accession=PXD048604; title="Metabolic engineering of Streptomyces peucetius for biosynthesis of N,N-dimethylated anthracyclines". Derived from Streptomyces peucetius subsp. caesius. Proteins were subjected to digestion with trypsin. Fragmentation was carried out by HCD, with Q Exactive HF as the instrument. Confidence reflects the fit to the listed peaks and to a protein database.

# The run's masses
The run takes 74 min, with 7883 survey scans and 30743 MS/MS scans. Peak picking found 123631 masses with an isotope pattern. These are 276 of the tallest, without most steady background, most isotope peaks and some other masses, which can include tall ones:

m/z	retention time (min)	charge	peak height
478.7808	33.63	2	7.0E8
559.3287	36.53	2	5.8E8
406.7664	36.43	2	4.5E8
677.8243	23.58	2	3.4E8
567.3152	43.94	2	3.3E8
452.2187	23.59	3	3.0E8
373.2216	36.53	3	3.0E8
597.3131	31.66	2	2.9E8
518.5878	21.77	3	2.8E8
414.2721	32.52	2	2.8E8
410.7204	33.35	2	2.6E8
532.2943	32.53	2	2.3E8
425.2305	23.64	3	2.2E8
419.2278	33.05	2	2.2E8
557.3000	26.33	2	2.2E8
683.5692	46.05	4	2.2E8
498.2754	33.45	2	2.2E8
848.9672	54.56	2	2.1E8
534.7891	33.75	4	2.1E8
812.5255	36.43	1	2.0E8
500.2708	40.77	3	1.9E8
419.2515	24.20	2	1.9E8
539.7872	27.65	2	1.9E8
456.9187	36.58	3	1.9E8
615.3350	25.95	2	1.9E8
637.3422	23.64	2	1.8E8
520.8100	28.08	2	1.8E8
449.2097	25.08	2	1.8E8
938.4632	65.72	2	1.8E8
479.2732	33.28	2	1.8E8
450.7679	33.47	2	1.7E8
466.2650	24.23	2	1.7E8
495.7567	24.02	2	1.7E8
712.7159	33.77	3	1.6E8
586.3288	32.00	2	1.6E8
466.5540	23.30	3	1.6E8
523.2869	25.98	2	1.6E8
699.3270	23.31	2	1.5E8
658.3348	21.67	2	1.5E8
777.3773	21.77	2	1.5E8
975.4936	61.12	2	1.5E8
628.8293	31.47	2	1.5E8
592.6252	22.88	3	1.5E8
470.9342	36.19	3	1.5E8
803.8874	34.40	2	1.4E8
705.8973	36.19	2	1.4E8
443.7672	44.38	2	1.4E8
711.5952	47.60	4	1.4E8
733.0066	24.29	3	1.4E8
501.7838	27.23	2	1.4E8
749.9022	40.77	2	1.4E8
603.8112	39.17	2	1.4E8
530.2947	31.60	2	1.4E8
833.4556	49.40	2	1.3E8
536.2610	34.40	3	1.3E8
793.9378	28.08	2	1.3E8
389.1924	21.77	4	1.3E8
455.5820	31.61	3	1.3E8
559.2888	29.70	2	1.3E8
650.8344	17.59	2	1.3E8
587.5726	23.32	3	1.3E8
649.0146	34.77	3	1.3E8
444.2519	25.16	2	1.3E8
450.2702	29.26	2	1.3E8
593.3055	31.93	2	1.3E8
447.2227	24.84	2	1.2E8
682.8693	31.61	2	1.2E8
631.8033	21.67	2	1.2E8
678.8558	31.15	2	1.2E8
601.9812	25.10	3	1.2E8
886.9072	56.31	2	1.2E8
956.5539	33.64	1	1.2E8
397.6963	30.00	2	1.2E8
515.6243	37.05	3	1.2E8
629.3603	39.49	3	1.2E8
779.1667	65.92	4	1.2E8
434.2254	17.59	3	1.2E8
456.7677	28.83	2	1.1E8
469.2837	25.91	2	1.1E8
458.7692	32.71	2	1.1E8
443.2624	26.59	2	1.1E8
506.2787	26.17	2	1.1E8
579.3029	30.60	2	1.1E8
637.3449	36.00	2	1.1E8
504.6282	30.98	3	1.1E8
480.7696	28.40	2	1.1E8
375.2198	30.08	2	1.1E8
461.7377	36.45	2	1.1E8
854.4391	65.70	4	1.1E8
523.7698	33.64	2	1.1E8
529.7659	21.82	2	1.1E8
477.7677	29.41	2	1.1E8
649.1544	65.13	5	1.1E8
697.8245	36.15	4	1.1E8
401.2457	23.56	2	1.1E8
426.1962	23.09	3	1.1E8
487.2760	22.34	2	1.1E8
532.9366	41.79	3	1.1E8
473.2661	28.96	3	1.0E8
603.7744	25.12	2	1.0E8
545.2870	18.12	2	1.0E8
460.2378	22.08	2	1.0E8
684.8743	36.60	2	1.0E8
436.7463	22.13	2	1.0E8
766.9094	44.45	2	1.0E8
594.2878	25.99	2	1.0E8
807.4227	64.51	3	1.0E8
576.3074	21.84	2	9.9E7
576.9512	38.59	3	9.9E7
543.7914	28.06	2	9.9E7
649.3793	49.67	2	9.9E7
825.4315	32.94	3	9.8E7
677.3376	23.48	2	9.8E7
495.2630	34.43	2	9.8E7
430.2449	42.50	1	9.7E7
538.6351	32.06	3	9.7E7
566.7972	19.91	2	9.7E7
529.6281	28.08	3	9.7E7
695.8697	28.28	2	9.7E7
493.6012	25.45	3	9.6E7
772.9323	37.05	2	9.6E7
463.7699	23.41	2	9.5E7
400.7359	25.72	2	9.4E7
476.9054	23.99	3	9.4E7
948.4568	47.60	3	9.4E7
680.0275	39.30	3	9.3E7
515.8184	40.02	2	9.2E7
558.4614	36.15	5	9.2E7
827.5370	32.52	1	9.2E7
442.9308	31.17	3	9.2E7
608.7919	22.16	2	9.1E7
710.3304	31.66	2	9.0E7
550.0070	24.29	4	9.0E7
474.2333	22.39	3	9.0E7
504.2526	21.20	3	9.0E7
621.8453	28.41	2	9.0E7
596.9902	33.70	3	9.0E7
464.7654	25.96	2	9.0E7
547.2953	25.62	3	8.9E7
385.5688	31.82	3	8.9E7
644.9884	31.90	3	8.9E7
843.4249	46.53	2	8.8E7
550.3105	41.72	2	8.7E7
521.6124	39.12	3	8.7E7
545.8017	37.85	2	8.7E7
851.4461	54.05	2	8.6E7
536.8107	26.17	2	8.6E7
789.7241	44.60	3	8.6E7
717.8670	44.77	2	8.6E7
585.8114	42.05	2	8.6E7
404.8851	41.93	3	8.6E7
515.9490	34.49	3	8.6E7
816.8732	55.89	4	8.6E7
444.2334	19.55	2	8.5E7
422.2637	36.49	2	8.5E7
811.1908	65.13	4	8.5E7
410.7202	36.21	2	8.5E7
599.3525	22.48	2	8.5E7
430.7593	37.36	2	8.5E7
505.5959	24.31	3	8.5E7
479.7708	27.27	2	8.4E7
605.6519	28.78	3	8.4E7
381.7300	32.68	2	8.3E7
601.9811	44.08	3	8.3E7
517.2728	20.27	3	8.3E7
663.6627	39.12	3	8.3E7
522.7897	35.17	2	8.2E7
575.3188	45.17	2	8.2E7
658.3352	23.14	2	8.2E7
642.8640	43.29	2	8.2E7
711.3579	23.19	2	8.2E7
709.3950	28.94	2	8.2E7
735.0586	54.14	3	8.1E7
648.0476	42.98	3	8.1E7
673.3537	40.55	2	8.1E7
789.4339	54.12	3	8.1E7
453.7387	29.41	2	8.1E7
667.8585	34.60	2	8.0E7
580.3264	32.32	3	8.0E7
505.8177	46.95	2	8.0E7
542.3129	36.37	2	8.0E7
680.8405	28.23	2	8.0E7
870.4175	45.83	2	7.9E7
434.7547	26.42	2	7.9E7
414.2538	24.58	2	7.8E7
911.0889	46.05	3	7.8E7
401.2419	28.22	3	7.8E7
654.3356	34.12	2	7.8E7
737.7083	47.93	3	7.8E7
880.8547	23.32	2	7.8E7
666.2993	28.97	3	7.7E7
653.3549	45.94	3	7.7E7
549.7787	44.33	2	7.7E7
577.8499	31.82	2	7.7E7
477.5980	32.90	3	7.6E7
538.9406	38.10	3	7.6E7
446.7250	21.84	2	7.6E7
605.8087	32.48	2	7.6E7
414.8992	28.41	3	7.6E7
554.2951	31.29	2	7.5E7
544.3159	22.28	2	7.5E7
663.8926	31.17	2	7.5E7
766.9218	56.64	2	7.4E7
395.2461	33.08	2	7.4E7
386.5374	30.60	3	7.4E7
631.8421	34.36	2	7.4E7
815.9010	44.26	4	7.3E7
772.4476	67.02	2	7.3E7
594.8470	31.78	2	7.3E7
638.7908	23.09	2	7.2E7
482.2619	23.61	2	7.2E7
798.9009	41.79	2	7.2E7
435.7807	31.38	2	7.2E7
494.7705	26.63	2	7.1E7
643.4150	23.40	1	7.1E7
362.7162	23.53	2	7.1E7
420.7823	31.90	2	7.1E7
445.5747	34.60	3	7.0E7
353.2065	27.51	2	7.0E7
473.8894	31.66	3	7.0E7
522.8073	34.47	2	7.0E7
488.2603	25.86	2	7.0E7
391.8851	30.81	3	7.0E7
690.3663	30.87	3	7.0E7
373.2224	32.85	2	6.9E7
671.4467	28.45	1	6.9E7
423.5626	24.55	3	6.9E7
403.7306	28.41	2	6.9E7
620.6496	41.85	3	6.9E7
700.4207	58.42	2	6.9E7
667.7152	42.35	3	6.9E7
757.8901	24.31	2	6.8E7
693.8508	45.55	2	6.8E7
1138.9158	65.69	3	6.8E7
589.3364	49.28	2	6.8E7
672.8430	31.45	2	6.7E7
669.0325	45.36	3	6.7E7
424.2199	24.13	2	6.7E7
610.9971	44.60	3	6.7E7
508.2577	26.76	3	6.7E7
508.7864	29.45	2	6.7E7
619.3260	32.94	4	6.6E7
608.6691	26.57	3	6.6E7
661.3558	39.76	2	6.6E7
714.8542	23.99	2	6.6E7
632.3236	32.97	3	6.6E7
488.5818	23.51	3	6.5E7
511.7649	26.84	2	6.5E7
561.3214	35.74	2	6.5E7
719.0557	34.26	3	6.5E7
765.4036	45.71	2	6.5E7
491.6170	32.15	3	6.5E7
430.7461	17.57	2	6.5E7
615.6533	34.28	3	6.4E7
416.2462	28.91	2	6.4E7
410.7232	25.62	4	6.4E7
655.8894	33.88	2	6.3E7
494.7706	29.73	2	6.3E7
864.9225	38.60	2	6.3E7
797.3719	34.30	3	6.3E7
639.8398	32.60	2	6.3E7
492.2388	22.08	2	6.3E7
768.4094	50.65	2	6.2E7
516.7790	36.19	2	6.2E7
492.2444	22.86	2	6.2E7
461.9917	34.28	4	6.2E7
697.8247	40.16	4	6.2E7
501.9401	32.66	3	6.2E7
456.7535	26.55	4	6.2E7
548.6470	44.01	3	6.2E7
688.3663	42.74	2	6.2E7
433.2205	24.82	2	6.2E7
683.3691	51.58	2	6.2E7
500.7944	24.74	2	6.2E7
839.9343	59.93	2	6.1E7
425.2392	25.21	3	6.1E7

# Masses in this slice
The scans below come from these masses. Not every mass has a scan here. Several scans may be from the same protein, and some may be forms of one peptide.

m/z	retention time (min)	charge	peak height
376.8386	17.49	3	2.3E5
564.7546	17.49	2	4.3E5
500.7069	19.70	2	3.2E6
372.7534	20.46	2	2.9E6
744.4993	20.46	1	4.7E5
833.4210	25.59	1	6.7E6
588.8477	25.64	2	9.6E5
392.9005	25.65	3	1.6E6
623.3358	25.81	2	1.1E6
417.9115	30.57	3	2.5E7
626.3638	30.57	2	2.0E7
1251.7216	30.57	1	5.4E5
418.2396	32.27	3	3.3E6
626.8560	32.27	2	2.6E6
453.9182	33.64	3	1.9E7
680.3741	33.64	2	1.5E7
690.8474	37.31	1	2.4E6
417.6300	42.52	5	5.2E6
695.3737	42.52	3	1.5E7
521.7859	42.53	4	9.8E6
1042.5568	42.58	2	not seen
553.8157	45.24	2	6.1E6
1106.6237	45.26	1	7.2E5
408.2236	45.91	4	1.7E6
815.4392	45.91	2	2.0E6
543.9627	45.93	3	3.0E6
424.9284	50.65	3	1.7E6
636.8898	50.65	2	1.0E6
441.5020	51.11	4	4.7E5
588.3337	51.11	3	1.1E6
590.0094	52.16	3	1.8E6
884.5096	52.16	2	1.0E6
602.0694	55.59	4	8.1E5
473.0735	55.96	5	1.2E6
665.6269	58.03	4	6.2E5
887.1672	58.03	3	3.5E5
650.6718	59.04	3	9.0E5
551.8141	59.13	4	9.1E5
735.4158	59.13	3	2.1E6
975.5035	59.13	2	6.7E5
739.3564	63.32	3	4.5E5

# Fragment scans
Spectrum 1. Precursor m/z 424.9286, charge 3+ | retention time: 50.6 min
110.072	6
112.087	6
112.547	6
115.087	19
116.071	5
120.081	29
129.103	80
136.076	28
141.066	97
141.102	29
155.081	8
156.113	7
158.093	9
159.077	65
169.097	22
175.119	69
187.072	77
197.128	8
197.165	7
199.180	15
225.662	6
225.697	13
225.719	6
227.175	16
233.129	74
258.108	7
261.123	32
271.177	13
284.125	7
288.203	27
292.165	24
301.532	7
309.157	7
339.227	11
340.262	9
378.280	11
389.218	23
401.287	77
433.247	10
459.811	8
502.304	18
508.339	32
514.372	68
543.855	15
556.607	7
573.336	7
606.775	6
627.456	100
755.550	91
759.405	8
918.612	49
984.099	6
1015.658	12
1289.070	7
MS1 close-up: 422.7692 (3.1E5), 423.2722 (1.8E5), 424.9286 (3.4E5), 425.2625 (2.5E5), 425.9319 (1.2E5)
Assignments:
y1: 175.119
y2: 288.203
y3: 401.287
y4: 514.372
y5: 627.456
y6: 755.550
y6²⁺: 378.280
y7: 918.612
y7²⁺: 459.811
y8: 1015.658
y8²⁺: 508.339
y8³⁺: 339.227
y9²⁺: 543.855
b2: 187.072
b3: 258.108
b7: 759.405
y1-NH3: 158.093
y2-NH3: 271.177
a2: 159.077
internal AP-CO: 141.102
internal AP: 169.097
internal LI-CO: 199.180
internal LI: 227.175
internal PY-CO: 233.129
internal PY: 261.123
internal DAP: 284.125
internal YK: 292.165
internal LIL: 340.262
internal PYK: 389.218
internal PYKL: 502.304
imm. R-NH3: 112.087
imm. Y: 136.076
Match: ADAPYKLILLR, probability 0.99
From: 2,3-bisphosphoglycerate-dependent phosphoglycerate mutase (gpmA, A0ABY6I7I8)

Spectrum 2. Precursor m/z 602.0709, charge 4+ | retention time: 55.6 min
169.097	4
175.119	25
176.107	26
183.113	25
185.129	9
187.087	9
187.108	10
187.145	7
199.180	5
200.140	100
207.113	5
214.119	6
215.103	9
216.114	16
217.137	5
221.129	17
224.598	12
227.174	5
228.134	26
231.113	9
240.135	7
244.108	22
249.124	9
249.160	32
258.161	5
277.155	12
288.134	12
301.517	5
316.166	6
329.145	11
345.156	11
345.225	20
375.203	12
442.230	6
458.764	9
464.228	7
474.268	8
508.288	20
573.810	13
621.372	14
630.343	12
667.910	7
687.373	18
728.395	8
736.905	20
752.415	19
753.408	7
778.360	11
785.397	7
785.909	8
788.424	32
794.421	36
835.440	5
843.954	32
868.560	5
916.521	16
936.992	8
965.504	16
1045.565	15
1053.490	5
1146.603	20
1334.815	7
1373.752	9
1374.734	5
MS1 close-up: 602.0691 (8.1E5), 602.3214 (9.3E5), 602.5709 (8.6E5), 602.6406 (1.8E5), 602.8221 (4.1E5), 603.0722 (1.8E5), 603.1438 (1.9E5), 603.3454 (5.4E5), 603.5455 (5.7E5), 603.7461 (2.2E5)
Assignments:
y1: 175.119
y3: 345.225
y4: 474.268
y7: 788.424
y8: 916.521
y8²⁺: 458.764
y9: 1045.565
y10: 1146.603
y10²⁺: 573.810
y12²⁺: 687.373
y13²⁺: 736.905
y14²⁺: 794.421
y15²⁺: 843.954
y16²⁺: 936.992
y17²⁺: 965.504
b2: 228.134
b3: 375.203
y13-NH3²⁺: 728.395
y14-NH3²⁺: 785.909
y15-NH3²⁺: 835.440
a2: 200.140
internal VD-CO: 187.108
internal VN: 214.119
internal VD: 215.103
internal GW-CO: 216.114
internal FT-CO: 221.129
internal FT-H2O: 231.113
internal GW: 244.108
internal FT: 249.124
internal DVN: 329.145
internal TGW: 345.156
internal DVNL: 442.230
Match: NLFTGWVDVNLTEKGEKEAVR, probability 0.99
From: 2,3-bisphosphoglycerate-dependent phosphoglycerate mutase (gpmA, A0ABY6I7I8)

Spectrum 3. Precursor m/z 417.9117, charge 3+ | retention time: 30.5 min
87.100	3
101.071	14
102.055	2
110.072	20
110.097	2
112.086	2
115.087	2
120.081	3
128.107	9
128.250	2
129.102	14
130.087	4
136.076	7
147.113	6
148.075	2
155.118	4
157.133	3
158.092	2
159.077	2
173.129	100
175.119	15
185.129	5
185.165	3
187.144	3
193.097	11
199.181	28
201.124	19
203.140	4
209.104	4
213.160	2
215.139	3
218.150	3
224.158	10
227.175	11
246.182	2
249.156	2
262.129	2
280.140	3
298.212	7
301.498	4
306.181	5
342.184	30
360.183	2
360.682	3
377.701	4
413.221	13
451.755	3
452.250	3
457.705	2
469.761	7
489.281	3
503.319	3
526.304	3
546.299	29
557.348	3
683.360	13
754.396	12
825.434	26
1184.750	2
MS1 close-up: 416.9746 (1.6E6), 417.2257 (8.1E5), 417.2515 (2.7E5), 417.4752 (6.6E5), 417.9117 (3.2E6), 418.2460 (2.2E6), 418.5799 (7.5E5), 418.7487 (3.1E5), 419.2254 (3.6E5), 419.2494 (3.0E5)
Assignments:
y1: 175.119
y4: 489.281
y5: 546.299
y6: 683.360
y6²⁺: 342.184
y7: 754.396
y7²⁺: 377.701
y8: 825.434
y8²⁺: 413.221
y9²⁺: 469.761
y10²⁺: 526.304
b2: 201.124
y1-NH3: 158.092
a2: 173.129
internal IA-CO: 157.133
internal IA: 185.129
internal VL-CO: 185.165
internal LI-CO: 199.181
internal AH: 209.104
internal VL: 213.160
internal LI: 227.175
internal AAH: 280.140
internal LIA: 298.212
imm. H: 110.072
imm. R-NH3: 112.086
Match: TVLIAAHGNSLR, probability 0.99
From: 2,3-bisphosphoglycerate-dependent phosphoglycerate mutase (gpmA, A0ABY6I7I8)

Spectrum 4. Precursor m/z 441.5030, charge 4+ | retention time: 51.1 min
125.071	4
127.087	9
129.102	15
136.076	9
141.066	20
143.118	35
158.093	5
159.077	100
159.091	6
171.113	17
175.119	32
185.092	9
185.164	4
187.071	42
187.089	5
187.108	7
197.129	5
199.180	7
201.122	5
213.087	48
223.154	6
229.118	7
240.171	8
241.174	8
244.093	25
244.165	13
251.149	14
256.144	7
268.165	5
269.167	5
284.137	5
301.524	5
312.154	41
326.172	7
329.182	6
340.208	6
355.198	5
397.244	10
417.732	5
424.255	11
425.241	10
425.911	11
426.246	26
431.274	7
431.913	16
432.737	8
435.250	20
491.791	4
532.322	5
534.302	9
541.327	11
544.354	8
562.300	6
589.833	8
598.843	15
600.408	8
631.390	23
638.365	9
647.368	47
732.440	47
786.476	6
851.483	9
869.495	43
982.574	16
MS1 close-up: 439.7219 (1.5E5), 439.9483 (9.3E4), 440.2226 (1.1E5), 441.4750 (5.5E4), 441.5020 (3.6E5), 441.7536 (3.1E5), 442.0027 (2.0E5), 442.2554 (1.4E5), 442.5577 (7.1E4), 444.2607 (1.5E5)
Assignments:
y1: 175.119
y3: 431.274
y4: 544.354
y5: 631.390
y6: 732.440
y7: 869.495
y7²⁺: 435.250
y8: 982.574
y8²⁺: 491.791
y9²⁺: 541.327
y10²⁺: 598.843
y11²⁺: 647.368
y11³⁺: 431.913
b2: 187.071
b3: 244.093
y1-NH3: 158.093
y7-H2O: 851.483
y7-H2O²⁺: 426.246
y9-H2O²⁺: 532.322
y10-H2O²⁺: 589.833
y11-H2O²⁺: 638.365
a2: 159.077
internal GL-CO: 143.118
internal GL: 171.113
internal PD-CO: 185.092
internal SL: 201.122
internal PD: 213.087
internal LH-CO: 223.154
internal LH: 251.149
internal PDV: 312.154
internal LPD: 326.172
internal SLQ: 329.182
internal LPDV: 425.241
internal PDVLH: 562.300
Match: DAGLLPDVLHTSLQKR, probability 0.99
From: 2,3-bisphosphoglycerate-dependent phosphoglycerate mutase (gpmA, A0ABY6I7I8)

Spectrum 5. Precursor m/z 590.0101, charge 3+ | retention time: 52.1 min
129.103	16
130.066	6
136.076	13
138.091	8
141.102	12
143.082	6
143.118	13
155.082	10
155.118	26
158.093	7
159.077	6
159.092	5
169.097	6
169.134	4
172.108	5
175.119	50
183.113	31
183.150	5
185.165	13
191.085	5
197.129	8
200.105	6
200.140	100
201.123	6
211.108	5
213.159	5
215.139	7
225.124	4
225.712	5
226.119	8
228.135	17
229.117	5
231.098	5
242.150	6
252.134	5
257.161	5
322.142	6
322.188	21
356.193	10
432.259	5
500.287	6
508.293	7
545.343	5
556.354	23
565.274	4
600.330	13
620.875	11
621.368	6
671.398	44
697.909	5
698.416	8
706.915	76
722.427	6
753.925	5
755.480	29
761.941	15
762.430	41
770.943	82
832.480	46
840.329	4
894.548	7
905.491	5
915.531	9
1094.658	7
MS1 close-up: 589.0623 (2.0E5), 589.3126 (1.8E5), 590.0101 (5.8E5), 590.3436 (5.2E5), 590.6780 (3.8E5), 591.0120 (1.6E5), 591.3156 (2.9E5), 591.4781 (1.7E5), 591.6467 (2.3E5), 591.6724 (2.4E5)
Assignments:
y1: 175.119
y4: 432.259
y5: 545.343
y7: 755.480
y10²⁺: 556.354
y11²⁺: 620.875
y12²⁺: 671.398
y13²⁺: 706.915
y14²⁺: 770.943
b2: 228.135
b3: 356.193
y1-NH3: 158.093
y2-NH3: 257.161
y8-NH3: 894.548
y10-NH3: 1094.658
y13-H2O²⁺: 697.909
y14-H2O²⁺: 761.941
y14-NH3²⁺: 762.430
b2-NH3: 211.108
a2: 200.140
internal SA: 159.077
internal QA-CO: 172.108
internal SL-H2O: 183.113
internal QA: 200.105
internal SL: 201.123
internal TE: 231.098
internal LQ: 242.150
y13-H2O²⁺ isotope: 698.416
Match: NLQATESLRPLLSAVR, probability 0.99

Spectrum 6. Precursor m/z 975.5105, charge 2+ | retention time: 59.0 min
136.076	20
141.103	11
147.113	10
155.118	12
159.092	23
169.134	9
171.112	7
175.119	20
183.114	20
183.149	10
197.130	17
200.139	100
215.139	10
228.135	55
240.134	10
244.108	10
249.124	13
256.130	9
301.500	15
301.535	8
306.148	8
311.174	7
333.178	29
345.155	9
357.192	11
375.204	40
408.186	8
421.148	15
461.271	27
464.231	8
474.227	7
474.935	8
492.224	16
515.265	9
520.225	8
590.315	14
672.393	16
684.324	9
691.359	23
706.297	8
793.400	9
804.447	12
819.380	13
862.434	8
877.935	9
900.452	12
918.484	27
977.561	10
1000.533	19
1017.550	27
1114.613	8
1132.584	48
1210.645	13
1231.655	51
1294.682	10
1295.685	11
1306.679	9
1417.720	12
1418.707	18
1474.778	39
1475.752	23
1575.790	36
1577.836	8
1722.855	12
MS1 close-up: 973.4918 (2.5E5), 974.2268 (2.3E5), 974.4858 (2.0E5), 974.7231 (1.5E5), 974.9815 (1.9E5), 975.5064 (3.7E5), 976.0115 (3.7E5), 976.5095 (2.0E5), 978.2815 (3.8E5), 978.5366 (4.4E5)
Compared with scan 2, the neutral mass is about 455.25 Da lighter. Shared peaks include scan 2's b2 and b3. Moved by the same mass: that scan's y7 to 333.178 (y3 here), y8 to 461.271 (y4 here), y9 to 590.315 (y5 here), y10 to 691.359 (y6 here).
Assignments:
y1: 147.113
y3: 333.178
y4: 461.271
y5: 590.315
y6: 691.359
y7: 804.447
y8: 918.484
y9: 1017.550
y10: 1132.584
y11: 1231.655
y12: 1417.720
y13: 1474.778
y14: 1575.790
y15: 1722.855
b2: 228.135
b3: 375.204
y9-NH3: 1000.533
b3-H2O: 357.192
b5-H2O: 515.265
a2: 200.139
internal LT-H2O: 197.130
internal LT: 215.139
internal GW: 244.108
internal FT: 249.124
internal TGW: 345.155
internal FTGW: 492.224
imm. W: 159.092
Match: NLFTGWVDVNLTEKGEK, probability 0.90
From: 2,3-bisphosphoglycerate-dependent phosphoglycerate mutase (gpmA, A0ABY6I7I8)

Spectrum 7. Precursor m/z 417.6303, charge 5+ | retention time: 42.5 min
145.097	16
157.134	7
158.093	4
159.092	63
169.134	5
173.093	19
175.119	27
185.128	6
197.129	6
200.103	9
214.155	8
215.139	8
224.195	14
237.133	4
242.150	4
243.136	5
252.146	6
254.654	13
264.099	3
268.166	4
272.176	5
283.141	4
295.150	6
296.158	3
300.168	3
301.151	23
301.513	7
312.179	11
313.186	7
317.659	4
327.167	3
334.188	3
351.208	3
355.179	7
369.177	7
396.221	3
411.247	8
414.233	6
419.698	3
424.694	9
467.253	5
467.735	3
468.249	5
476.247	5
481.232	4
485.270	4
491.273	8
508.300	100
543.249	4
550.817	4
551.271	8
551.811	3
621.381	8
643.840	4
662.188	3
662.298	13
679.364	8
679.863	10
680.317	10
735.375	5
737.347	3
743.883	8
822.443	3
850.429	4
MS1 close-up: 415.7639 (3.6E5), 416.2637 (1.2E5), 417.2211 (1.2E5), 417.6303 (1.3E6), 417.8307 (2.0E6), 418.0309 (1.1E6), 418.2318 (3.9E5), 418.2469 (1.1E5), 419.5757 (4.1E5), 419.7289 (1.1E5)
Assignments:
y1: 175.119
y2: 312.179
y3: 411.247
y4: 508.300
y4²⁺: 254.654
y5: 621.381
y8²⁺: 550.817
y10²⁺: 643.840
y11²⁺: 679.364
y12²⁺: 743.883
b2: 173.093
b3: 301.151
b4: 414.233
b5: 485.270
y1-NH3: 158.093
y2-NH3: 295.150
y4-NH3: 491.273
y12-NH3²⁺: 735.375
b3-H2O: 283.141
b4-H2O: 396.221
b5-H2O: 467.253
b5-NH3: 468.249
a2: 145.097
internal LA-CO: 157.134
internal PV-CO: 169.134
internal LA: 185.128
internal PV: 197.129
internal AQ: 200.103
internal QL-CO: 214.155
internal LE-CO: 215.139
internal VH: 237.133
internal QL: 242.150
internal LE: 243.136
internal WI-CO: 272.176
internal WI: 300.168
internal AQL: 313.186
internal PVH: 334.188
imm. W: 159.092
y11²⁺ isotope: 679.863
Match: TAQLALEAADRHWIPVHR, probability 0.99
From: 2,3-bisphosphoglycerate-dependent phosphoglycerate mutase (gpmA, A0ABY6I7I8)

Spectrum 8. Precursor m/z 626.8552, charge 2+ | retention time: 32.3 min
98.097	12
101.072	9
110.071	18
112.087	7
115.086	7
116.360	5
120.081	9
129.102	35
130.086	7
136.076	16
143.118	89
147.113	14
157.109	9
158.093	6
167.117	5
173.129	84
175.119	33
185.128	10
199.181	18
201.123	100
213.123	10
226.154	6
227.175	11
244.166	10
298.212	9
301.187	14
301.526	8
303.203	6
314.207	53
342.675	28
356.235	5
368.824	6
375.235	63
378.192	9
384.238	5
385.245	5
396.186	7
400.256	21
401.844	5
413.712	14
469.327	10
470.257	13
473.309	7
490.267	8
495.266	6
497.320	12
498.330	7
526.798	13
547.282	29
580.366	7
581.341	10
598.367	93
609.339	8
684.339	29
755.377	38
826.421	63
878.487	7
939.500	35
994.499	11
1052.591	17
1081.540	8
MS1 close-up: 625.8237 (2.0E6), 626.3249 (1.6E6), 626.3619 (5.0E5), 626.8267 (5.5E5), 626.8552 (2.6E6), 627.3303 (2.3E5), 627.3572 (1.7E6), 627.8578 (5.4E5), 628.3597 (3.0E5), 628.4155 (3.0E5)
Compared with scan 3, this peptide measures about 0.98 Da heavier. The peaks in common include that scan's b2 and y1. Moved by the same mass, divided by the ion's charge: that scan's y4 to 490.267, y5 to 547.282, y6 to 684.339, y6²⁺ to 342.675, y7 to 755.377.
Assignments:
y1: 175.119
y3: 375.235
y4: 490.267
y5: 547.282
y6: 684.339
y6²⁺: 342.675
y7: 755.377
y7²⁺: 378.192
y8: 826.421
y8²⁺: 413.712
y9: 939.500
y9²⁺: 470.257
y10: 1052.591
y10²⁺: 526.798
b2: 201.123
b3: 314.207
b5: 498.330
b9: 878.487
y1-H2O: 157.109
y1-NH3: 158.093
a2: 173.129
internal IA: 185.128
internal LI-CO: 199.181
internal LI: 227.175
internal LIA: 298.212
imm. H: 110.071
imm. R-NH3: 112.087
Match: TVLIAAHGN[Deamidated]SLR, probability 0.99
From: 2,3-bisphosphoglycerate-dependent phosphoglycerate mutase (gpmA, A0ABY6I7I8)

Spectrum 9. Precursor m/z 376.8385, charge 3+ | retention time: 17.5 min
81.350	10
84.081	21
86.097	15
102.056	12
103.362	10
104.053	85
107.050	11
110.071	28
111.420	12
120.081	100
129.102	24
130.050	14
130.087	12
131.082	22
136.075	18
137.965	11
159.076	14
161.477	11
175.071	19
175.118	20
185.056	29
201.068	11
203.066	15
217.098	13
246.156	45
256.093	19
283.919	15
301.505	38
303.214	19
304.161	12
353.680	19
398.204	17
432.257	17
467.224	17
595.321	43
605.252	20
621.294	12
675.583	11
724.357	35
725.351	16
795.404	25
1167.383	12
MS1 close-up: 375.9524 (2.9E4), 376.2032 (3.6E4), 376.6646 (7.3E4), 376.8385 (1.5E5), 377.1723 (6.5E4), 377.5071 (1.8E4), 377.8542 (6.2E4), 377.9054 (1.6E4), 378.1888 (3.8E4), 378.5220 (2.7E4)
Assignments:
y2: 303.214
y3: 432.257
y4: 595.321
y5: 724.357
y6: 795.404
y6²⁺: 398.204
y1-H2O: 129.102
y1-NH3: 130.087
y5-H2O²⁺: 353.680
imm. K-NH3: 84.081
imm. E: 102.056
imm. M: 104.053
imm. Y: 136.075
Match: MDSAEYERK, probability 0.99
From: EF-hand domain-containing protein (OGH68_15715, A0ABY6I7S3)

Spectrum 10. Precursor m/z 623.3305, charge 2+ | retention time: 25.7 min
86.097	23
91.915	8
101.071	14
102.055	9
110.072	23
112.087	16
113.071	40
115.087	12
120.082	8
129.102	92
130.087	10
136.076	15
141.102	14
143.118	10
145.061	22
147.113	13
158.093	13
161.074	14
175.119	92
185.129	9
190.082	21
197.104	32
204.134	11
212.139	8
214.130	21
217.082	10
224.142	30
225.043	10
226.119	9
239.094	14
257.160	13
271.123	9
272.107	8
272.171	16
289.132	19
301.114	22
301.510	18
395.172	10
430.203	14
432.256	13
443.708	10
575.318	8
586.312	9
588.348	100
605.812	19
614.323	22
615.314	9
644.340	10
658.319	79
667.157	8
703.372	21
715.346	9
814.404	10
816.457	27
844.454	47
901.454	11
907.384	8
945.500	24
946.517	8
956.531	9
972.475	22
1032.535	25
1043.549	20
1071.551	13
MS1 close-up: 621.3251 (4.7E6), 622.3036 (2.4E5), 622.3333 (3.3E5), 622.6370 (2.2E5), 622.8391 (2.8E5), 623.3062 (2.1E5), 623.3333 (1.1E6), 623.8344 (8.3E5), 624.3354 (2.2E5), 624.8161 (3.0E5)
Assignments:
y1: 175.119
y4: 432.256
y6: 588.348
y7: 703.372
y8: 816.457
y9: 945.500
y10: 1032.535
b2: 214.130
b4: 430.203
b6: 658.319
b7: 715.346
b8: 814.404
b10: 972.475
b11: 1071.551
y1-NH3: 158.093
y2-NH3: 257.160
y11-NH3²⁺: 586.312
b2-NH3: 197.104
a11: 1043.549
precursor-H2O²⁺: 614.323
internal SE: 217.082
imm. L/I: 86.097
imm. E: 102.055
imm. R-NH3: 112.087
Match: GRSEIDGVSAVR, probability 0.99

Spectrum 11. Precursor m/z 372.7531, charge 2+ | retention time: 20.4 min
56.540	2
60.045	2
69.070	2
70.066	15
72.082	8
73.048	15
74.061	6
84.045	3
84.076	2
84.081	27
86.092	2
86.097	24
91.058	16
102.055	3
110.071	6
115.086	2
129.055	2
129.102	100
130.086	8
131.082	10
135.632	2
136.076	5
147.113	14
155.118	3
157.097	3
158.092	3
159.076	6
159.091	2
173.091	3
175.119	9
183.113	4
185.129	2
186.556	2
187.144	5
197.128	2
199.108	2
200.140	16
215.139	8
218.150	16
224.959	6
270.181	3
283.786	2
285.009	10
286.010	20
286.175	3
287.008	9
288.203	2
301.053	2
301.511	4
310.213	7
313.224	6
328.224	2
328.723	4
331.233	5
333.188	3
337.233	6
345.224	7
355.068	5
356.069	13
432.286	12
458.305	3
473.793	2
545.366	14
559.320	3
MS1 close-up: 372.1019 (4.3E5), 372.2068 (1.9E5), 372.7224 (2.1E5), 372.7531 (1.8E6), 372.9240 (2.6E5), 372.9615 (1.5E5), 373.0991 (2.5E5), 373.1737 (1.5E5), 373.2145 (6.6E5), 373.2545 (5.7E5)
Assignments:
y1: 147.113
y2: 218.150
y3: 331.233
y4: 432.286
y5: 545.366
y6²⁺: 337.233
b2: 200.140
b3: 313.224
y1-H2O: 129.102
y1-NH3: 130.086
y6-NH3²⁺: 328.723
b2-NH3: 183.113
internal TIA: 286.175
internal ITI-H2O: 310.213
internal ITI: 328.224
imm. T: 74.061
imm. K-NH3: 84.081
imm. L/I: 86.097
Match: AKITIAK, probability 0.99
From: Peptidyl-prolyl cis-trans isomerase (OGH68_29375, A0ABY6IDU0)

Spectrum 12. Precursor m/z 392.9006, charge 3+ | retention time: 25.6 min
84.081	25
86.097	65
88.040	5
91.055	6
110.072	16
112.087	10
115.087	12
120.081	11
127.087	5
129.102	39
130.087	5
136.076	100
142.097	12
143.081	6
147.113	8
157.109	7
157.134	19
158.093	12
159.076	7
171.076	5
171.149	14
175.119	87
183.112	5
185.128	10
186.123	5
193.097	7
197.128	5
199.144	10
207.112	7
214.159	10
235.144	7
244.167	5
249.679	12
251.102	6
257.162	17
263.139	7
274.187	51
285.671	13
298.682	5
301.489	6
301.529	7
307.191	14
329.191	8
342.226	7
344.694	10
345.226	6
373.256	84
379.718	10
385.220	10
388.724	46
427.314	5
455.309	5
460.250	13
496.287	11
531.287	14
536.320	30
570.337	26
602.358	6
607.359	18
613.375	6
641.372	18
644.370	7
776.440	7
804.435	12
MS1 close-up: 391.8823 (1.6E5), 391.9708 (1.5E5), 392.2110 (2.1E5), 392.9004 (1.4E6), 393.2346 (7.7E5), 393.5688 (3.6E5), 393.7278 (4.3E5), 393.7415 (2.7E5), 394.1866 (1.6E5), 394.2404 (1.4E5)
Assignments:
y1: 175.119
y2: 274.187
y3: 373.256
y4: 536.320
y5: 607.359
y8²⁺: 496.287
b2: 186.123
b3: 342.226
b4: 455.309
b5: 570.337
b5²⁺: 285.671
b6: 641.372
b7: 804.435
y1-H2O: 157.109
y1-NH3: 158.093
y2-NH3: 257.162
a4: 427.314
a6: 613.375
a7: 776.440
internal VV-CO: 171.149
internal VV: 199.144
internal YV-CO: 235.144
internal YV: 263.139
internal RLD: 385.220
imm. K-NH3: 84.081
imm. L/I: 86.097
imm. D: 88.040
imm. R-NH3: 112.087
imm. Y: 136.076
Match: GKRLDAYVVR, probability 0.99

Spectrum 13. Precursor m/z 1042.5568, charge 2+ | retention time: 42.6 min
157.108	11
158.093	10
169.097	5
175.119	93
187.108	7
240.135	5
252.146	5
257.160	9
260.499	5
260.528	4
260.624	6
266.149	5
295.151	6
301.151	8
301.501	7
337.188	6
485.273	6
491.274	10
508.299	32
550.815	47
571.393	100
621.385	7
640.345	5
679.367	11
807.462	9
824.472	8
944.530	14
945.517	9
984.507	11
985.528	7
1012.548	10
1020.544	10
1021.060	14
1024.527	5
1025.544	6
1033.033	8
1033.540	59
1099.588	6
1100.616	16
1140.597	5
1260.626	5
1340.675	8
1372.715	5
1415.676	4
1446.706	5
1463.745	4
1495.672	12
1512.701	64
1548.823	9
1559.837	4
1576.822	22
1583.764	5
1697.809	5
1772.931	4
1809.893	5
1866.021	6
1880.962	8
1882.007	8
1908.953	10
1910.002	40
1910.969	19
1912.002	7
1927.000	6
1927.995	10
Same neutral mass as scan 7, at another charge and at about the same time. Shared peaks include scan 7's b3, b5, y1, y4, y5 and y11²⁺.
Assignments:
y1: 175.119
y4: 508.299
y5: 621.385
y6: 807.462
y7: 944.530
y8: 1100.616
y11²⁺: 679.367
y16: 1912.002
b3: 301.151
b5: 485.273
b10: 984.507
b11: 1140.597
b13: 1463.745
b14: 1576.822
b16: 1772.931
b17: 1910.002
y1-H2O: 157.108
y1-NH3: 158.093
y2-NH3: 295.151
y4-NH3: 491.274
y11-NH3: 1340.675
b12-NH3: 1260.626
b13-NH3: 1446.706
a14: 1548.823
a17: 1882.007
precursor-H2O²⁺: 1033.540
Match: TAQLALEAADRHWIPVHR, probability 0.90
From: 2,3-bisphosphoglycerate-dependent phosphoglycerate mutase (gpmA, A0ABY6I7I8)

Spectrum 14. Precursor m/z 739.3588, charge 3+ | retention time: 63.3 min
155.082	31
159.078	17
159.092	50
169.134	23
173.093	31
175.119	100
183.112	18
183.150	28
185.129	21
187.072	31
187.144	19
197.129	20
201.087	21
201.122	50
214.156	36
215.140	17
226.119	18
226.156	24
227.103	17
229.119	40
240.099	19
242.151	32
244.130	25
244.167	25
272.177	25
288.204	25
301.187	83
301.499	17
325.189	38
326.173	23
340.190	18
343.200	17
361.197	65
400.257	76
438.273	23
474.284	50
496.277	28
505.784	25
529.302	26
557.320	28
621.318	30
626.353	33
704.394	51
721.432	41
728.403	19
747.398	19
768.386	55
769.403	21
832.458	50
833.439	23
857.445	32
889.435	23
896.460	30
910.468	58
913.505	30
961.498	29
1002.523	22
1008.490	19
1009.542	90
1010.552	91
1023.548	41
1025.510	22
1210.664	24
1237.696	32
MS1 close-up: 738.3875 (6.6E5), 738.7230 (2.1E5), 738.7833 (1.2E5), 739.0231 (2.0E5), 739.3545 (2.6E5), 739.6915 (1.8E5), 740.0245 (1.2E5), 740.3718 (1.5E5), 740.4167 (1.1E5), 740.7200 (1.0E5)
Assignments:
y1: 175.119
y2: 361.197
y3: 474.284
y4: 621.318
y5: 768.386
y6: 896.460
b2: 244.130
b7: 728.403
b8: 857.445
y4-CH4SO: 557.320
y5-CH4SO: 704.394
y7-CH4SO: 961.498
b2-H2O: 226.119
b2-NH3: 227.103
internal QTL-H2O: 325.189
internal QTL: 343.200
imm. W: 159.092
Match: DKAQTLAEFGEEQFM[Oxidation]LWR with an M+1 precursor, probability 0.99
From: 2,3-bisphosphoglycerate-dependent phosphoglycerate mutase (gpmA, A0ABY6I7I8)

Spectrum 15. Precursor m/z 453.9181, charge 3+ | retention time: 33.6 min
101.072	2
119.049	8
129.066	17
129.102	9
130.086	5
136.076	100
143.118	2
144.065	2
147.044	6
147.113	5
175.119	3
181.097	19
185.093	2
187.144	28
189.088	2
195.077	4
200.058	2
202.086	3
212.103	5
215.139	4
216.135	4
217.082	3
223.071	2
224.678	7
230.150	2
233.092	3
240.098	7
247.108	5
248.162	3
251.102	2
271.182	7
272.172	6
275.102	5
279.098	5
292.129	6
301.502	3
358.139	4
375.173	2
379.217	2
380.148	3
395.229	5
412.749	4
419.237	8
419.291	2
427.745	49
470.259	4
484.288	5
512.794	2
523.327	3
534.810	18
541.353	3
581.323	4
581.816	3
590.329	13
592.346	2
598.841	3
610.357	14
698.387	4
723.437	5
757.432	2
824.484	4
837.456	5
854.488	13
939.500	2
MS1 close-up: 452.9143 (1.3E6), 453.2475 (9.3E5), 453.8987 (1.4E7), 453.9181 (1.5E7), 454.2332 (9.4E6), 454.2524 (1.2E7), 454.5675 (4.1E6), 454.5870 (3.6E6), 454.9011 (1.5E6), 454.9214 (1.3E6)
Assignments:
y1: 175.119
y2: 272.172
y4: 541.353
y4²⁺: 271.182
y6: 757.432
y6²⁺: 379.217
y7: 854.488
y7²⁺: 427.745
y8²⁺: 484.288
y9²⁺: 534.810
y10²⁺: 598.841
b2: 292.129
y7-NH3: 837.456
y7-NH3²⁺: 419.237
y10-NH3²⁺: 590.329
b2-NH3: 275.102
internal PS: 185.093
internal TI-CO: 187.144
internal SE-CO: 189.088
internal TI: 215.139
internal SE: 217.082
imm. Q: 101.072
imm. Y: 136.076
Match: YQTIPSELRPR, probability 0.99
From: 2,3-bisphosphoglycerate-dependent phosphoglycerate mutase (gpmA, A0ABY6I7I8)
Further peaks fit a co-eluting peptide: EQYDTLSKFTK [z=3] - y1 147.113, y2 248.162, y3 395.229, y4 523.327, y5 610.357, y6 723.437, y7 824.484

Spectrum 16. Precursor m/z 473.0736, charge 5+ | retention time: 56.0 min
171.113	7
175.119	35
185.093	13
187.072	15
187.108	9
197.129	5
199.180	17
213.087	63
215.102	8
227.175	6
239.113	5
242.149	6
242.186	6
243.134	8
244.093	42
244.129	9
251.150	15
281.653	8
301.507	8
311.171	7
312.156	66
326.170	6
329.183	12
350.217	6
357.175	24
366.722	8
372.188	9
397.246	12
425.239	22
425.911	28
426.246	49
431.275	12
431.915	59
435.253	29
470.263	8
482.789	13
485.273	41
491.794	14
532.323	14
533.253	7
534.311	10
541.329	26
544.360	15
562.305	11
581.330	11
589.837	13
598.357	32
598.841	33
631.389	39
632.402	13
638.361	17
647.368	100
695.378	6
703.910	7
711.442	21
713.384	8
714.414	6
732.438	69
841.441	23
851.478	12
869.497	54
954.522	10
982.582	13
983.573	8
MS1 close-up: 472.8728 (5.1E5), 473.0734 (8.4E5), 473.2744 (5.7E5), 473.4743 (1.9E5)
Assignments:
y1: 175.119
y3: 431.275
y4: 544.360
y5: 631.389
y6: 732.438
y6²⁺: 366.722
y7: 869.497
y7²⁺: 435.253
y8: 982.582
y8²⁺: 491.794
y9²⁺: 541.329
y10²⁺: 598.841
y11²⁺: 647.368
y11³⁺: 431.915
y12²⁺: 703.910
b3: 244.093
b4: 357.175
b5: 470.263
b6: 598.357
b7: 713.384
b9: 841.441
b10: 954.522
b11²⁺: 534.311
y7-H2O: 851.478
y7-H2O²⁺: 426.246
y8-H2O²⁺: 482.789
y9-H2O²⁺: 532.323
y10-H2O²⁺: 589.837
y11-H2O²⁺: 638.361
b6-NH3: 581.330
b7-H2O: 695.378
a4: 329.183
internal GL: 171.113
internal PD-CO: 185.093
internal GE: 187.072
internal DV-CO: 187.108
internal LL-CO: 199.180
internal PD: 213.087
internal DV: 215.102
internal LL: 227.175
internal HT: 239.113
internal LQ: 242.149
internal LK: 242.186
internal EL: 243.134
internal KD: 244.129
internal LH: 251.150
internal PDV: 312.156
internal LPD: 326.170
internal VLH: 350.217
internal KDAG: 372.188
internal LPDV: 425.239
Match: GGELLKDAGLLPDVLHTSLQKR with an M+1 precursor, probability 0.99
From: 2,3-bisphosphoglycerate-dependent phosphoglycerate mutase (gpmA, A0ABY6I7I8)

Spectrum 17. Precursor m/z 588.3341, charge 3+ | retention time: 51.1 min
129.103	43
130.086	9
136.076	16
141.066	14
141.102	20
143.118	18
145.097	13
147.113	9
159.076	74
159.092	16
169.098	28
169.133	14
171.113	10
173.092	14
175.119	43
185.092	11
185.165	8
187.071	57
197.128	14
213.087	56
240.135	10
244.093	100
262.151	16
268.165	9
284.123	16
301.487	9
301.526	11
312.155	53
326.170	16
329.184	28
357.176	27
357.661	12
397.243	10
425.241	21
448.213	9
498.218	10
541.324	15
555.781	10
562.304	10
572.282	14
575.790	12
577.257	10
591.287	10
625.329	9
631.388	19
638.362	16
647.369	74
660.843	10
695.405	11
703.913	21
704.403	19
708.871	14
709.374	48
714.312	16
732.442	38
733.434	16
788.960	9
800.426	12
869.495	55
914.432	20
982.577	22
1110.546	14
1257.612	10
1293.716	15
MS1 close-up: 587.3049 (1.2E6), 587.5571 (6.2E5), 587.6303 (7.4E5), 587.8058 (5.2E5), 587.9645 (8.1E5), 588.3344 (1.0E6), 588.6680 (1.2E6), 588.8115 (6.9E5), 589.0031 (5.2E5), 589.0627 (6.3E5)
Same neutral mass as scan 4, at another charge and at about the same time. Shared peaks include that scan's b3, y1, y5, y6, y7, y8, y9²⁺ and y11²⁺.
Assignments:
y1: 175.119
y5: 631.388
y6: 732.442
y7: 869.495
y8: 982.577
y9²⁺: 541.324
y11: 1293.716
y11²⁺: 647.369
y12²⁺: 703.913
y14²⁺: 788.960
b2: 187.071
b3: 244.093
b4: 357.176
y11-H2O²⁺: 638.362
y12-NH3²⁺: 695.405
a2: 159.076
a4: 329.184
internal GL-CO: 143.118
internal GL: 171.113
internal PD-CO: 185.092
internal PD: 213.087
internal PDV: 312.155
internal LPD: 326.170
internal LPDV: 425.241
Match: DAGLLPDVLHTSLQKR, probability 0.99
From: 2,3-bisphosphoglycerate-dependent phosphoglycerate mutase (gpmA, A0ABY6I7I8)

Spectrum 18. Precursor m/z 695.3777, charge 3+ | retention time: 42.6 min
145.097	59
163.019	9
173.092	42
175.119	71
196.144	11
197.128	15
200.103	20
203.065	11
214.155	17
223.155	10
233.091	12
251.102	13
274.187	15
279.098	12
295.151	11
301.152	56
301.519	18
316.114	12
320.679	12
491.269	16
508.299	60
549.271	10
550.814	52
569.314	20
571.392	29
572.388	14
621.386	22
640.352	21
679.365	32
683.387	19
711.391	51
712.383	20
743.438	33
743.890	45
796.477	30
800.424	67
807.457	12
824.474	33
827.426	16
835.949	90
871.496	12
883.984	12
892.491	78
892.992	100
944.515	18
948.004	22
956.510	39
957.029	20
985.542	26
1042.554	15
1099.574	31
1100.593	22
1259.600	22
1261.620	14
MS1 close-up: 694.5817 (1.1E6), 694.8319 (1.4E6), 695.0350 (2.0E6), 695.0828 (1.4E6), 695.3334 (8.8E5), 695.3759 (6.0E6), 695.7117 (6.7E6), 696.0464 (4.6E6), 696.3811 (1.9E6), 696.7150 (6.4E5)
Same neutral mass as scan 7, at another charge and at about the same time. Shared peaks include scan 7's b2, b3, y1, y4, y5, y8²⁺, y11²⁺ and y12²⁺.
Assignments:
y1: 175.119
y4: 508.299
y5: 621.386
y6: 807.457
y7: 944.515
y8²⁺: 550.814
y11²⁺: 679.365
y12²⁺: 743.890
y13²⁺: 800.424
y14²⁺: 835.949
y15²⁺: 892.491
y16²⁺: 956.510
b2: 173.092
b3: 301.152
y2-NH3: 295.151
y4-NH3: 491.269
y14-NH3²⁺: 827.426
y15-NH3²⁺: 883.984
y16-NH3²⁺: 948.004
a2: 145.097
precursor²⁺: 1042.554
internal PV: 197.128
internal AQ: 200.103
y15²⁺ isotope: 892.992
Match: TAQLALEAADRHWIPVHR, probability 0.99
From: 2,3-bisphosphoglycerate-dependent phosphoglycerate mutase (gpmA, A0ABY6I7I8)

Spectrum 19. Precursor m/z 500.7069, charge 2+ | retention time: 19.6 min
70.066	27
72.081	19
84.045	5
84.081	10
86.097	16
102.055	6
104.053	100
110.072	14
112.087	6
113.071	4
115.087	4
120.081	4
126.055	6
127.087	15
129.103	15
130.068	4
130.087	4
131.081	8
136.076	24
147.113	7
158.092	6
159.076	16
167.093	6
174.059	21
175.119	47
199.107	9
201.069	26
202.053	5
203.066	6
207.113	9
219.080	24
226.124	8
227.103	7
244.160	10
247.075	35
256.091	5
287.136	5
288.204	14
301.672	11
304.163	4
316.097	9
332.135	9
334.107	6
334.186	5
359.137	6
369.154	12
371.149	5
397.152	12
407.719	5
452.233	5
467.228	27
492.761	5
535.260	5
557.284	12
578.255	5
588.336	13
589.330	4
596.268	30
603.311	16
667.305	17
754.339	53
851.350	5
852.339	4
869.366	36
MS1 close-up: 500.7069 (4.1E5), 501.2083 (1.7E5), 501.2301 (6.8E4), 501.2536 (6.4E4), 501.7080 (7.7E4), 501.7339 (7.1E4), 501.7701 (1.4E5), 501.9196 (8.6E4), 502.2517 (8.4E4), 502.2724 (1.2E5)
Against scan 9, this peptide measures about 128.09 Da lighter. Moved by the same mass: that scan's y2 to 175.119 (y1 here), y3 to 304.163 (y2 here), y4 to 467.228 (y3 here), y5 to 596.268 (y4 here), y6 to 667.305 (y5 here).
Assignments:
y1: 175.119
y2: 304.163
y3: 467.228
y4: 596.268
y5: 667.305
y6: 754.339
y7: 869.366
b2: 247.075
b3: 334.107
y1-NH3: 158.092
y2-NH3: 287.136
y4-H2O: 578.255
y7-H2O: 851.350
y7-NH3: 852.339
b3-H2O: 316.097
a2: 219.080
internal SA-CO: 131.081
internal SA: 159.076
internal DS: 203.066
imm. E-H2O: 84.045
imm. E: 102.055
imm. M: 104.053
imm. R-NH3: 112.087
imm. Y: 136.076
Match: MDSAEYER, probability 0.99
From: EF-hand domain-containing protein (OGH68_15715, A0ABY6I7S3)

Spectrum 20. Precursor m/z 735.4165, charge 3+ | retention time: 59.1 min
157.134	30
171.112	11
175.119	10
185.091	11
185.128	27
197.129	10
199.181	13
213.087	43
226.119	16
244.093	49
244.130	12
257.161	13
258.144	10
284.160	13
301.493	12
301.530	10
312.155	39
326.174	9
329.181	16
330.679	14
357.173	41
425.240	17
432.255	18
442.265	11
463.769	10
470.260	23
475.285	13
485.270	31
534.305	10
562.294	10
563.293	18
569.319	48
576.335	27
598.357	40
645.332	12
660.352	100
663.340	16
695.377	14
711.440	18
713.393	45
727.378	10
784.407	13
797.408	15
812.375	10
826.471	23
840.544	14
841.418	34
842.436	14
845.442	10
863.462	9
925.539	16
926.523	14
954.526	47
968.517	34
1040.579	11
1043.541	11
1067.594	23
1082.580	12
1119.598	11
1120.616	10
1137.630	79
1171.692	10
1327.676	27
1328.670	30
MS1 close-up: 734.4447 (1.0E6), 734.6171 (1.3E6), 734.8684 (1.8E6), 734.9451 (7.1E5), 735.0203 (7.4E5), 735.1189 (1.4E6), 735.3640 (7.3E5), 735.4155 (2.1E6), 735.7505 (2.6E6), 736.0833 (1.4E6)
Assignments:
y4: 475.285
y5: 576.335
y7: 826.471
y8: 925.539
y9: 1040.579
y10: 1137.630
y10²⁺: 569.319
b3: 244.093
b4: 357.173
b5: 470.260
b6: 598.357
b7: 713.393
b8: 784.407
b10: 954.526
b11: 1067.594
b11²⁺: 534.305
y2-H2O: 257.161
y2-NH3: 258.144
y10-H2O: 1119.598
y10-NH3: 1120.616
b7-H2O: 695.377
a4: 329.181
a5: 442.265
a10: 926.523
internal GL: 171.112
internal PD-CO: 185.091
internal PD: 213.087
internal KD: 244.130
internal PDV: 312.155
internal LPDV: 425.240
internal PDVLH: 562.294
Match: GGELLKDAGLLPDVLHTSLQK, probability 0.99
From: 2,3-bisphosphoglycerate-dependent phosphoglycerate mutase (gpmA, A0ABY6I7I8)

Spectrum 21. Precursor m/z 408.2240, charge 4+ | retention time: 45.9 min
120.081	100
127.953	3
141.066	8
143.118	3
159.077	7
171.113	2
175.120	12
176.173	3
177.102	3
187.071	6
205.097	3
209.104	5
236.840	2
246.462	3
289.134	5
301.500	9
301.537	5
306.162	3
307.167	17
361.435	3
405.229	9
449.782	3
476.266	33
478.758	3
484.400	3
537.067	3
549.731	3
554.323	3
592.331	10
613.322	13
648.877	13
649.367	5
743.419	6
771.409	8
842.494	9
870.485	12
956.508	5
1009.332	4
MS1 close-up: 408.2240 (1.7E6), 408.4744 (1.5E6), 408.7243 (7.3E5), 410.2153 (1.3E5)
Assignments:
y1: 175.120
y2: 306.162
y3: 405.229
y4: 476.266
y5: 613.322
y5²⁺: 307.167
y8: 956.508
y8²⁺: 478.758
y10²⁺: 592.331
y11²⁺: 648.877
b2: 205.097
b7: 771.409
y2-NH3: 289.134
a2: 177.102
a7: 743.419
internal AV-CO: 143.118
internal GE-CO: 159.077
internal AV: 171.113
internal GE: 187.071
internal HA: 209.104
imm. F: 120.081
Match: FGEIARPFVHAVMR, probability 0.99
From: EF-hand domain-containing protein (OGH68_15715, A0ABY6I7S3)

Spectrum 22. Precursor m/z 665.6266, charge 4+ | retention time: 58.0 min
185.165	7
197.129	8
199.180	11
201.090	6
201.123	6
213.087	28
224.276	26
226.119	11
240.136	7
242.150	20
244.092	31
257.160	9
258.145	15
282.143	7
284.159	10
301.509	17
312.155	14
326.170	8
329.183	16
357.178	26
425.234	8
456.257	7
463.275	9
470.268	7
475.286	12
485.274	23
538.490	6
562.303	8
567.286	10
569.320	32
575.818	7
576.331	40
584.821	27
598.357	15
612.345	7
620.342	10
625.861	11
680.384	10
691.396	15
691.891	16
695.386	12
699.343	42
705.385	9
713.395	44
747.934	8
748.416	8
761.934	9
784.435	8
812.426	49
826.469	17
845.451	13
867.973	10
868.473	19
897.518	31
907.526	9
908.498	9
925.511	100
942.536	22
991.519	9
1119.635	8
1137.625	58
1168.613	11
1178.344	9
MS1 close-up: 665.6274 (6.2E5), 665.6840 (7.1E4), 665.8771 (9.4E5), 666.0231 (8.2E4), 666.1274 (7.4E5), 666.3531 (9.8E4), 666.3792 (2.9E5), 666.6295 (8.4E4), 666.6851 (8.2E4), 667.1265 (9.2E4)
Against scan 20, the neutral mass is about 455.25 Da heavier. The peaks in common include scan 20's y4, y5, y7, y10 and y10²⁺. Shifted by that mass, divided by the ion's charge: that scan's b3 to 699.343 (b7 here), b4 to 812.426 (b8 here), b5 to 925.511 (b9 here), b11²⁺ to 761.934 (b15²⁺ here).
Assignments:
y4: 475.286
y5: 576.331
y6: 713.395
y7: 826.469
y8²⁺: 463.275
y10: 1137.625
y10²⁺: 569.320
y11²⁺: 625.861
b2: 201.090
b4: 456.257
b7: 699.343
b8: 812.426
b9: 925.511
b11: 1168.613
b11²⁺: 584.821
b12²⁺: 620.342
b14²⁺: 705.385
b15²⁺: 761.934
b17²⁺: 867.973
b20³⁺: 695.386
y2-H2O: 257.160
y2-NH3: 258.145
y8-H2O: 907.526
y10-H2O: 1119.635
b3-H2O: 282.143
b9-NH3: 908.498
b11-H2O²⁺: 575.818
a8: 784.435
a9: 897.518
internal SL: 201.123
internal PD: 213.087
internal LQ: 242.150
internal GGE: 244.092
internal PDV: 312.155
internal LPD: 326.170
internal SLQ: 329.183
internal GGEL: 357.178
b17²⁺ isotope: 868.473
Match: EAVRGGELLKDAGLLPDVLHTSLQK, probability 0.99
From: 2,3-bisphosphoglycerate-dependent phosphoglycerate mutase (gpmA, A0ABY6I7I8)

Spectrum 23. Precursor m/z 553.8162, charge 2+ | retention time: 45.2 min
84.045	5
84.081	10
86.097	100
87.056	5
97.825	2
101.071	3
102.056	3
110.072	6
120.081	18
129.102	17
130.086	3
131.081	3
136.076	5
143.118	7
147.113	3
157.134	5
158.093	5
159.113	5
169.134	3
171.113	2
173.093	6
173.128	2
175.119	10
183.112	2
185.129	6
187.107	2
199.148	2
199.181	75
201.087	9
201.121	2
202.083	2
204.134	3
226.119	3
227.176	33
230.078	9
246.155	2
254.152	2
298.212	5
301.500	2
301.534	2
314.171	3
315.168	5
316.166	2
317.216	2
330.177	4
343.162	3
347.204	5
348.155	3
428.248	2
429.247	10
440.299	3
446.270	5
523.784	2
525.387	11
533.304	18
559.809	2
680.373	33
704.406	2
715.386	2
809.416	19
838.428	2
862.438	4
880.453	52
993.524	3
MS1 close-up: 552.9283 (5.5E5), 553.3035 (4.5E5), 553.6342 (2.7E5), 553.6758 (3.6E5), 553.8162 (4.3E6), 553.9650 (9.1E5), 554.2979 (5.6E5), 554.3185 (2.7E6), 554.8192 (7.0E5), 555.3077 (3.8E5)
Assignments:
y1: 175.119
y2: 246.155
y3: 347.204
y4: 446.270
y5: 533.304
y6: 680.373
y7: 809.416
y8: 880.453
b2: 227.176
b3: 298.212
y1-NH3: 158.093
y3-NH3: 330.177
y4-NH3: 429.247
y8-H2O: 862.438
a2: 199.181
internal LA-CO: 157.134
internal SV-CO: 159.113
internal TA: 173.093
internal LA: 185.129
internal SV: 187.107
internal AE: 201.087
internal LAE: 314.171
internal AEF: 348.155
imm. E-H2O: 84.045
imm. L/I: 86.097
imm. E: 102.056
imm. F: 120.081
Match: LLAEFSVTAR, probability 0.99
From: EF-hand domain-containing protein (OGH68_15715, A0ABY6I7S3)

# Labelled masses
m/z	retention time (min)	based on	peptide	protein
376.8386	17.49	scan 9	MDSAEYERK	EF-hand domain-containing protein (A0ABY6I7S3)
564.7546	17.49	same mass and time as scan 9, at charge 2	MDSAEYERK	EF-hand domain-containing protein (A0ABY6I7S3)
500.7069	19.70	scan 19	MDSAEYER	EF-hand domain-containing protein (A0ABY6I7S3)
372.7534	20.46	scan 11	AKITIAK	Peptidyl-prolyl cis-trans isomerase (A0ABY6IDU0)
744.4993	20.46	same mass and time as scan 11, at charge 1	AKITIAK	Peptidyl-prolyl cis-trans isomerase (A0ABY6IDU0)
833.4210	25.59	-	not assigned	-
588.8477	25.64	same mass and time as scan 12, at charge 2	GKRLDAYVVR	-
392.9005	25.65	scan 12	GKRLDAYVVR	-
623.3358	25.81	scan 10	GRSEIDGVSAVR	-
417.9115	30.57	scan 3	TVLIAAHGNSLR	gpmA
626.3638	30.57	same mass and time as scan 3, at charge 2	TVLIAAHGNSLR	gpmA
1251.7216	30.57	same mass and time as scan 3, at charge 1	TVLIAAHGNSLR	gpmA
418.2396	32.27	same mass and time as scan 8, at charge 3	TVLIAAHGN[Deamidated]SLR	gpmA
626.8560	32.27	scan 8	TVLIAAHGN[Deamidated]SLR	gpmA
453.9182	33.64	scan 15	YQTIPSELRPR	gpmA
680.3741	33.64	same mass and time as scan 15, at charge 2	YQTIPSELRPR	gpmA
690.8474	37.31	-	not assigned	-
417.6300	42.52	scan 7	TAQLALEAADRHWIPVHR	gpmA
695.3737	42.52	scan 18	TAQLALEAADRHWIPVHR	gpmA
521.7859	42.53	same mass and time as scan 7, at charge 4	TAQLALEAADRHWIPVHR	gpmA
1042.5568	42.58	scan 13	TAQLALEAADRHWIPVHR	gpmA
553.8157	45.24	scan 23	LLAEFSVTAR	EF-hand domain-containing protein (A0ABY6I7S3)
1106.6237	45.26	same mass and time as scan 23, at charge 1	LLAEFSVTAR	EF-hand domain-containing protein (A0ABY6I7S3)
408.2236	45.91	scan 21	FGEIARPFVHAVMR	EF-hand domain-containing protein (A0ABY6I7S3)
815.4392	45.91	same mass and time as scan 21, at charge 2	FGEIARPFVHAVMR	EF-hand domain-containing protein (A0ABY6I7S3)
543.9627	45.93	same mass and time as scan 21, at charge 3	FGEIARPFVHAVMR	EF-hand domain-containing protein (A0ABY6I7S3)
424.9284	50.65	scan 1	ADAPYKLILLR	gpmA
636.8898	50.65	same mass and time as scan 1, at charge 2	ADAPYKLILLR	gpmA
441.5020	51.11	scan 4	DAGLLPDVLHTSLQKR	gpmA
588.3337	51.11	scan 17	DAGLLPDVLHTSLQKR	gpmA
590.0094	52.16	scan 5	NLQATESLRPLLSAVR	-
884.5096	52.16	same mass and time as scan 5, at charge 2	NLQATESLRPLLSAVR	-
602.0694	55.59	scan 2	NLFTGWVDVNLTEKGEKEAVR	gpmA
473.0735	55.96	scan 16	GGELLKDAGLLPDVLHTSLQKR with an M+1 precursor	gpmA
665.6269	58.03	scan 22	EAVRGGELLKDAGLLPDVLHTSLQK	gpmA
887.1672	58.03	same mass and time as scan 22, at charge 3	EAVRGGELLKDAGLLPDVLHTSLQK	gpmA
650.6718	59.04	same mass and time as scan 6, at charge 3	NLFTGWVDVNLTEKGEK	gpmA
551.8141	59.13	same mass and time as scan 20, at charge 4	GGELLKDAGLLPDVLHTSLQK	gpmA
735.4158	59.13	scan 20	GGELLKDAGLLPDVLHTSLQK	gpmA
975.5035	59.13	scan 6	NLFTGWVDVNLTEKGEK	gpmA
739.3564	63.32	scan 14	DKAQTLAEFGEEQFM[Oxidation]LWR with an M+1 precursor	gpmA

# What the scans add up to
- Scans 1, 2, 3, 4, 6, 7, 8, 13, 14, 15, 16, 17, 18, 20 and 22: 11 peptides of 2,3-bisphosphoglycerate-dependent phosphoglycerate mutase (gpmA, A0ABY6I7I8). These scans cover residues 2-12, 22-64, 68-85, 101-118, 142-152 and 180-191 of its 253 residues.
- Scans 9, 19, 21 and 23: 4 peptides of EF-hand domain-containing protein (OGH68_15715, A0ABY6I7S3). These scans cover residues 1-9, 37-46 and 96-109 of its 171 residues.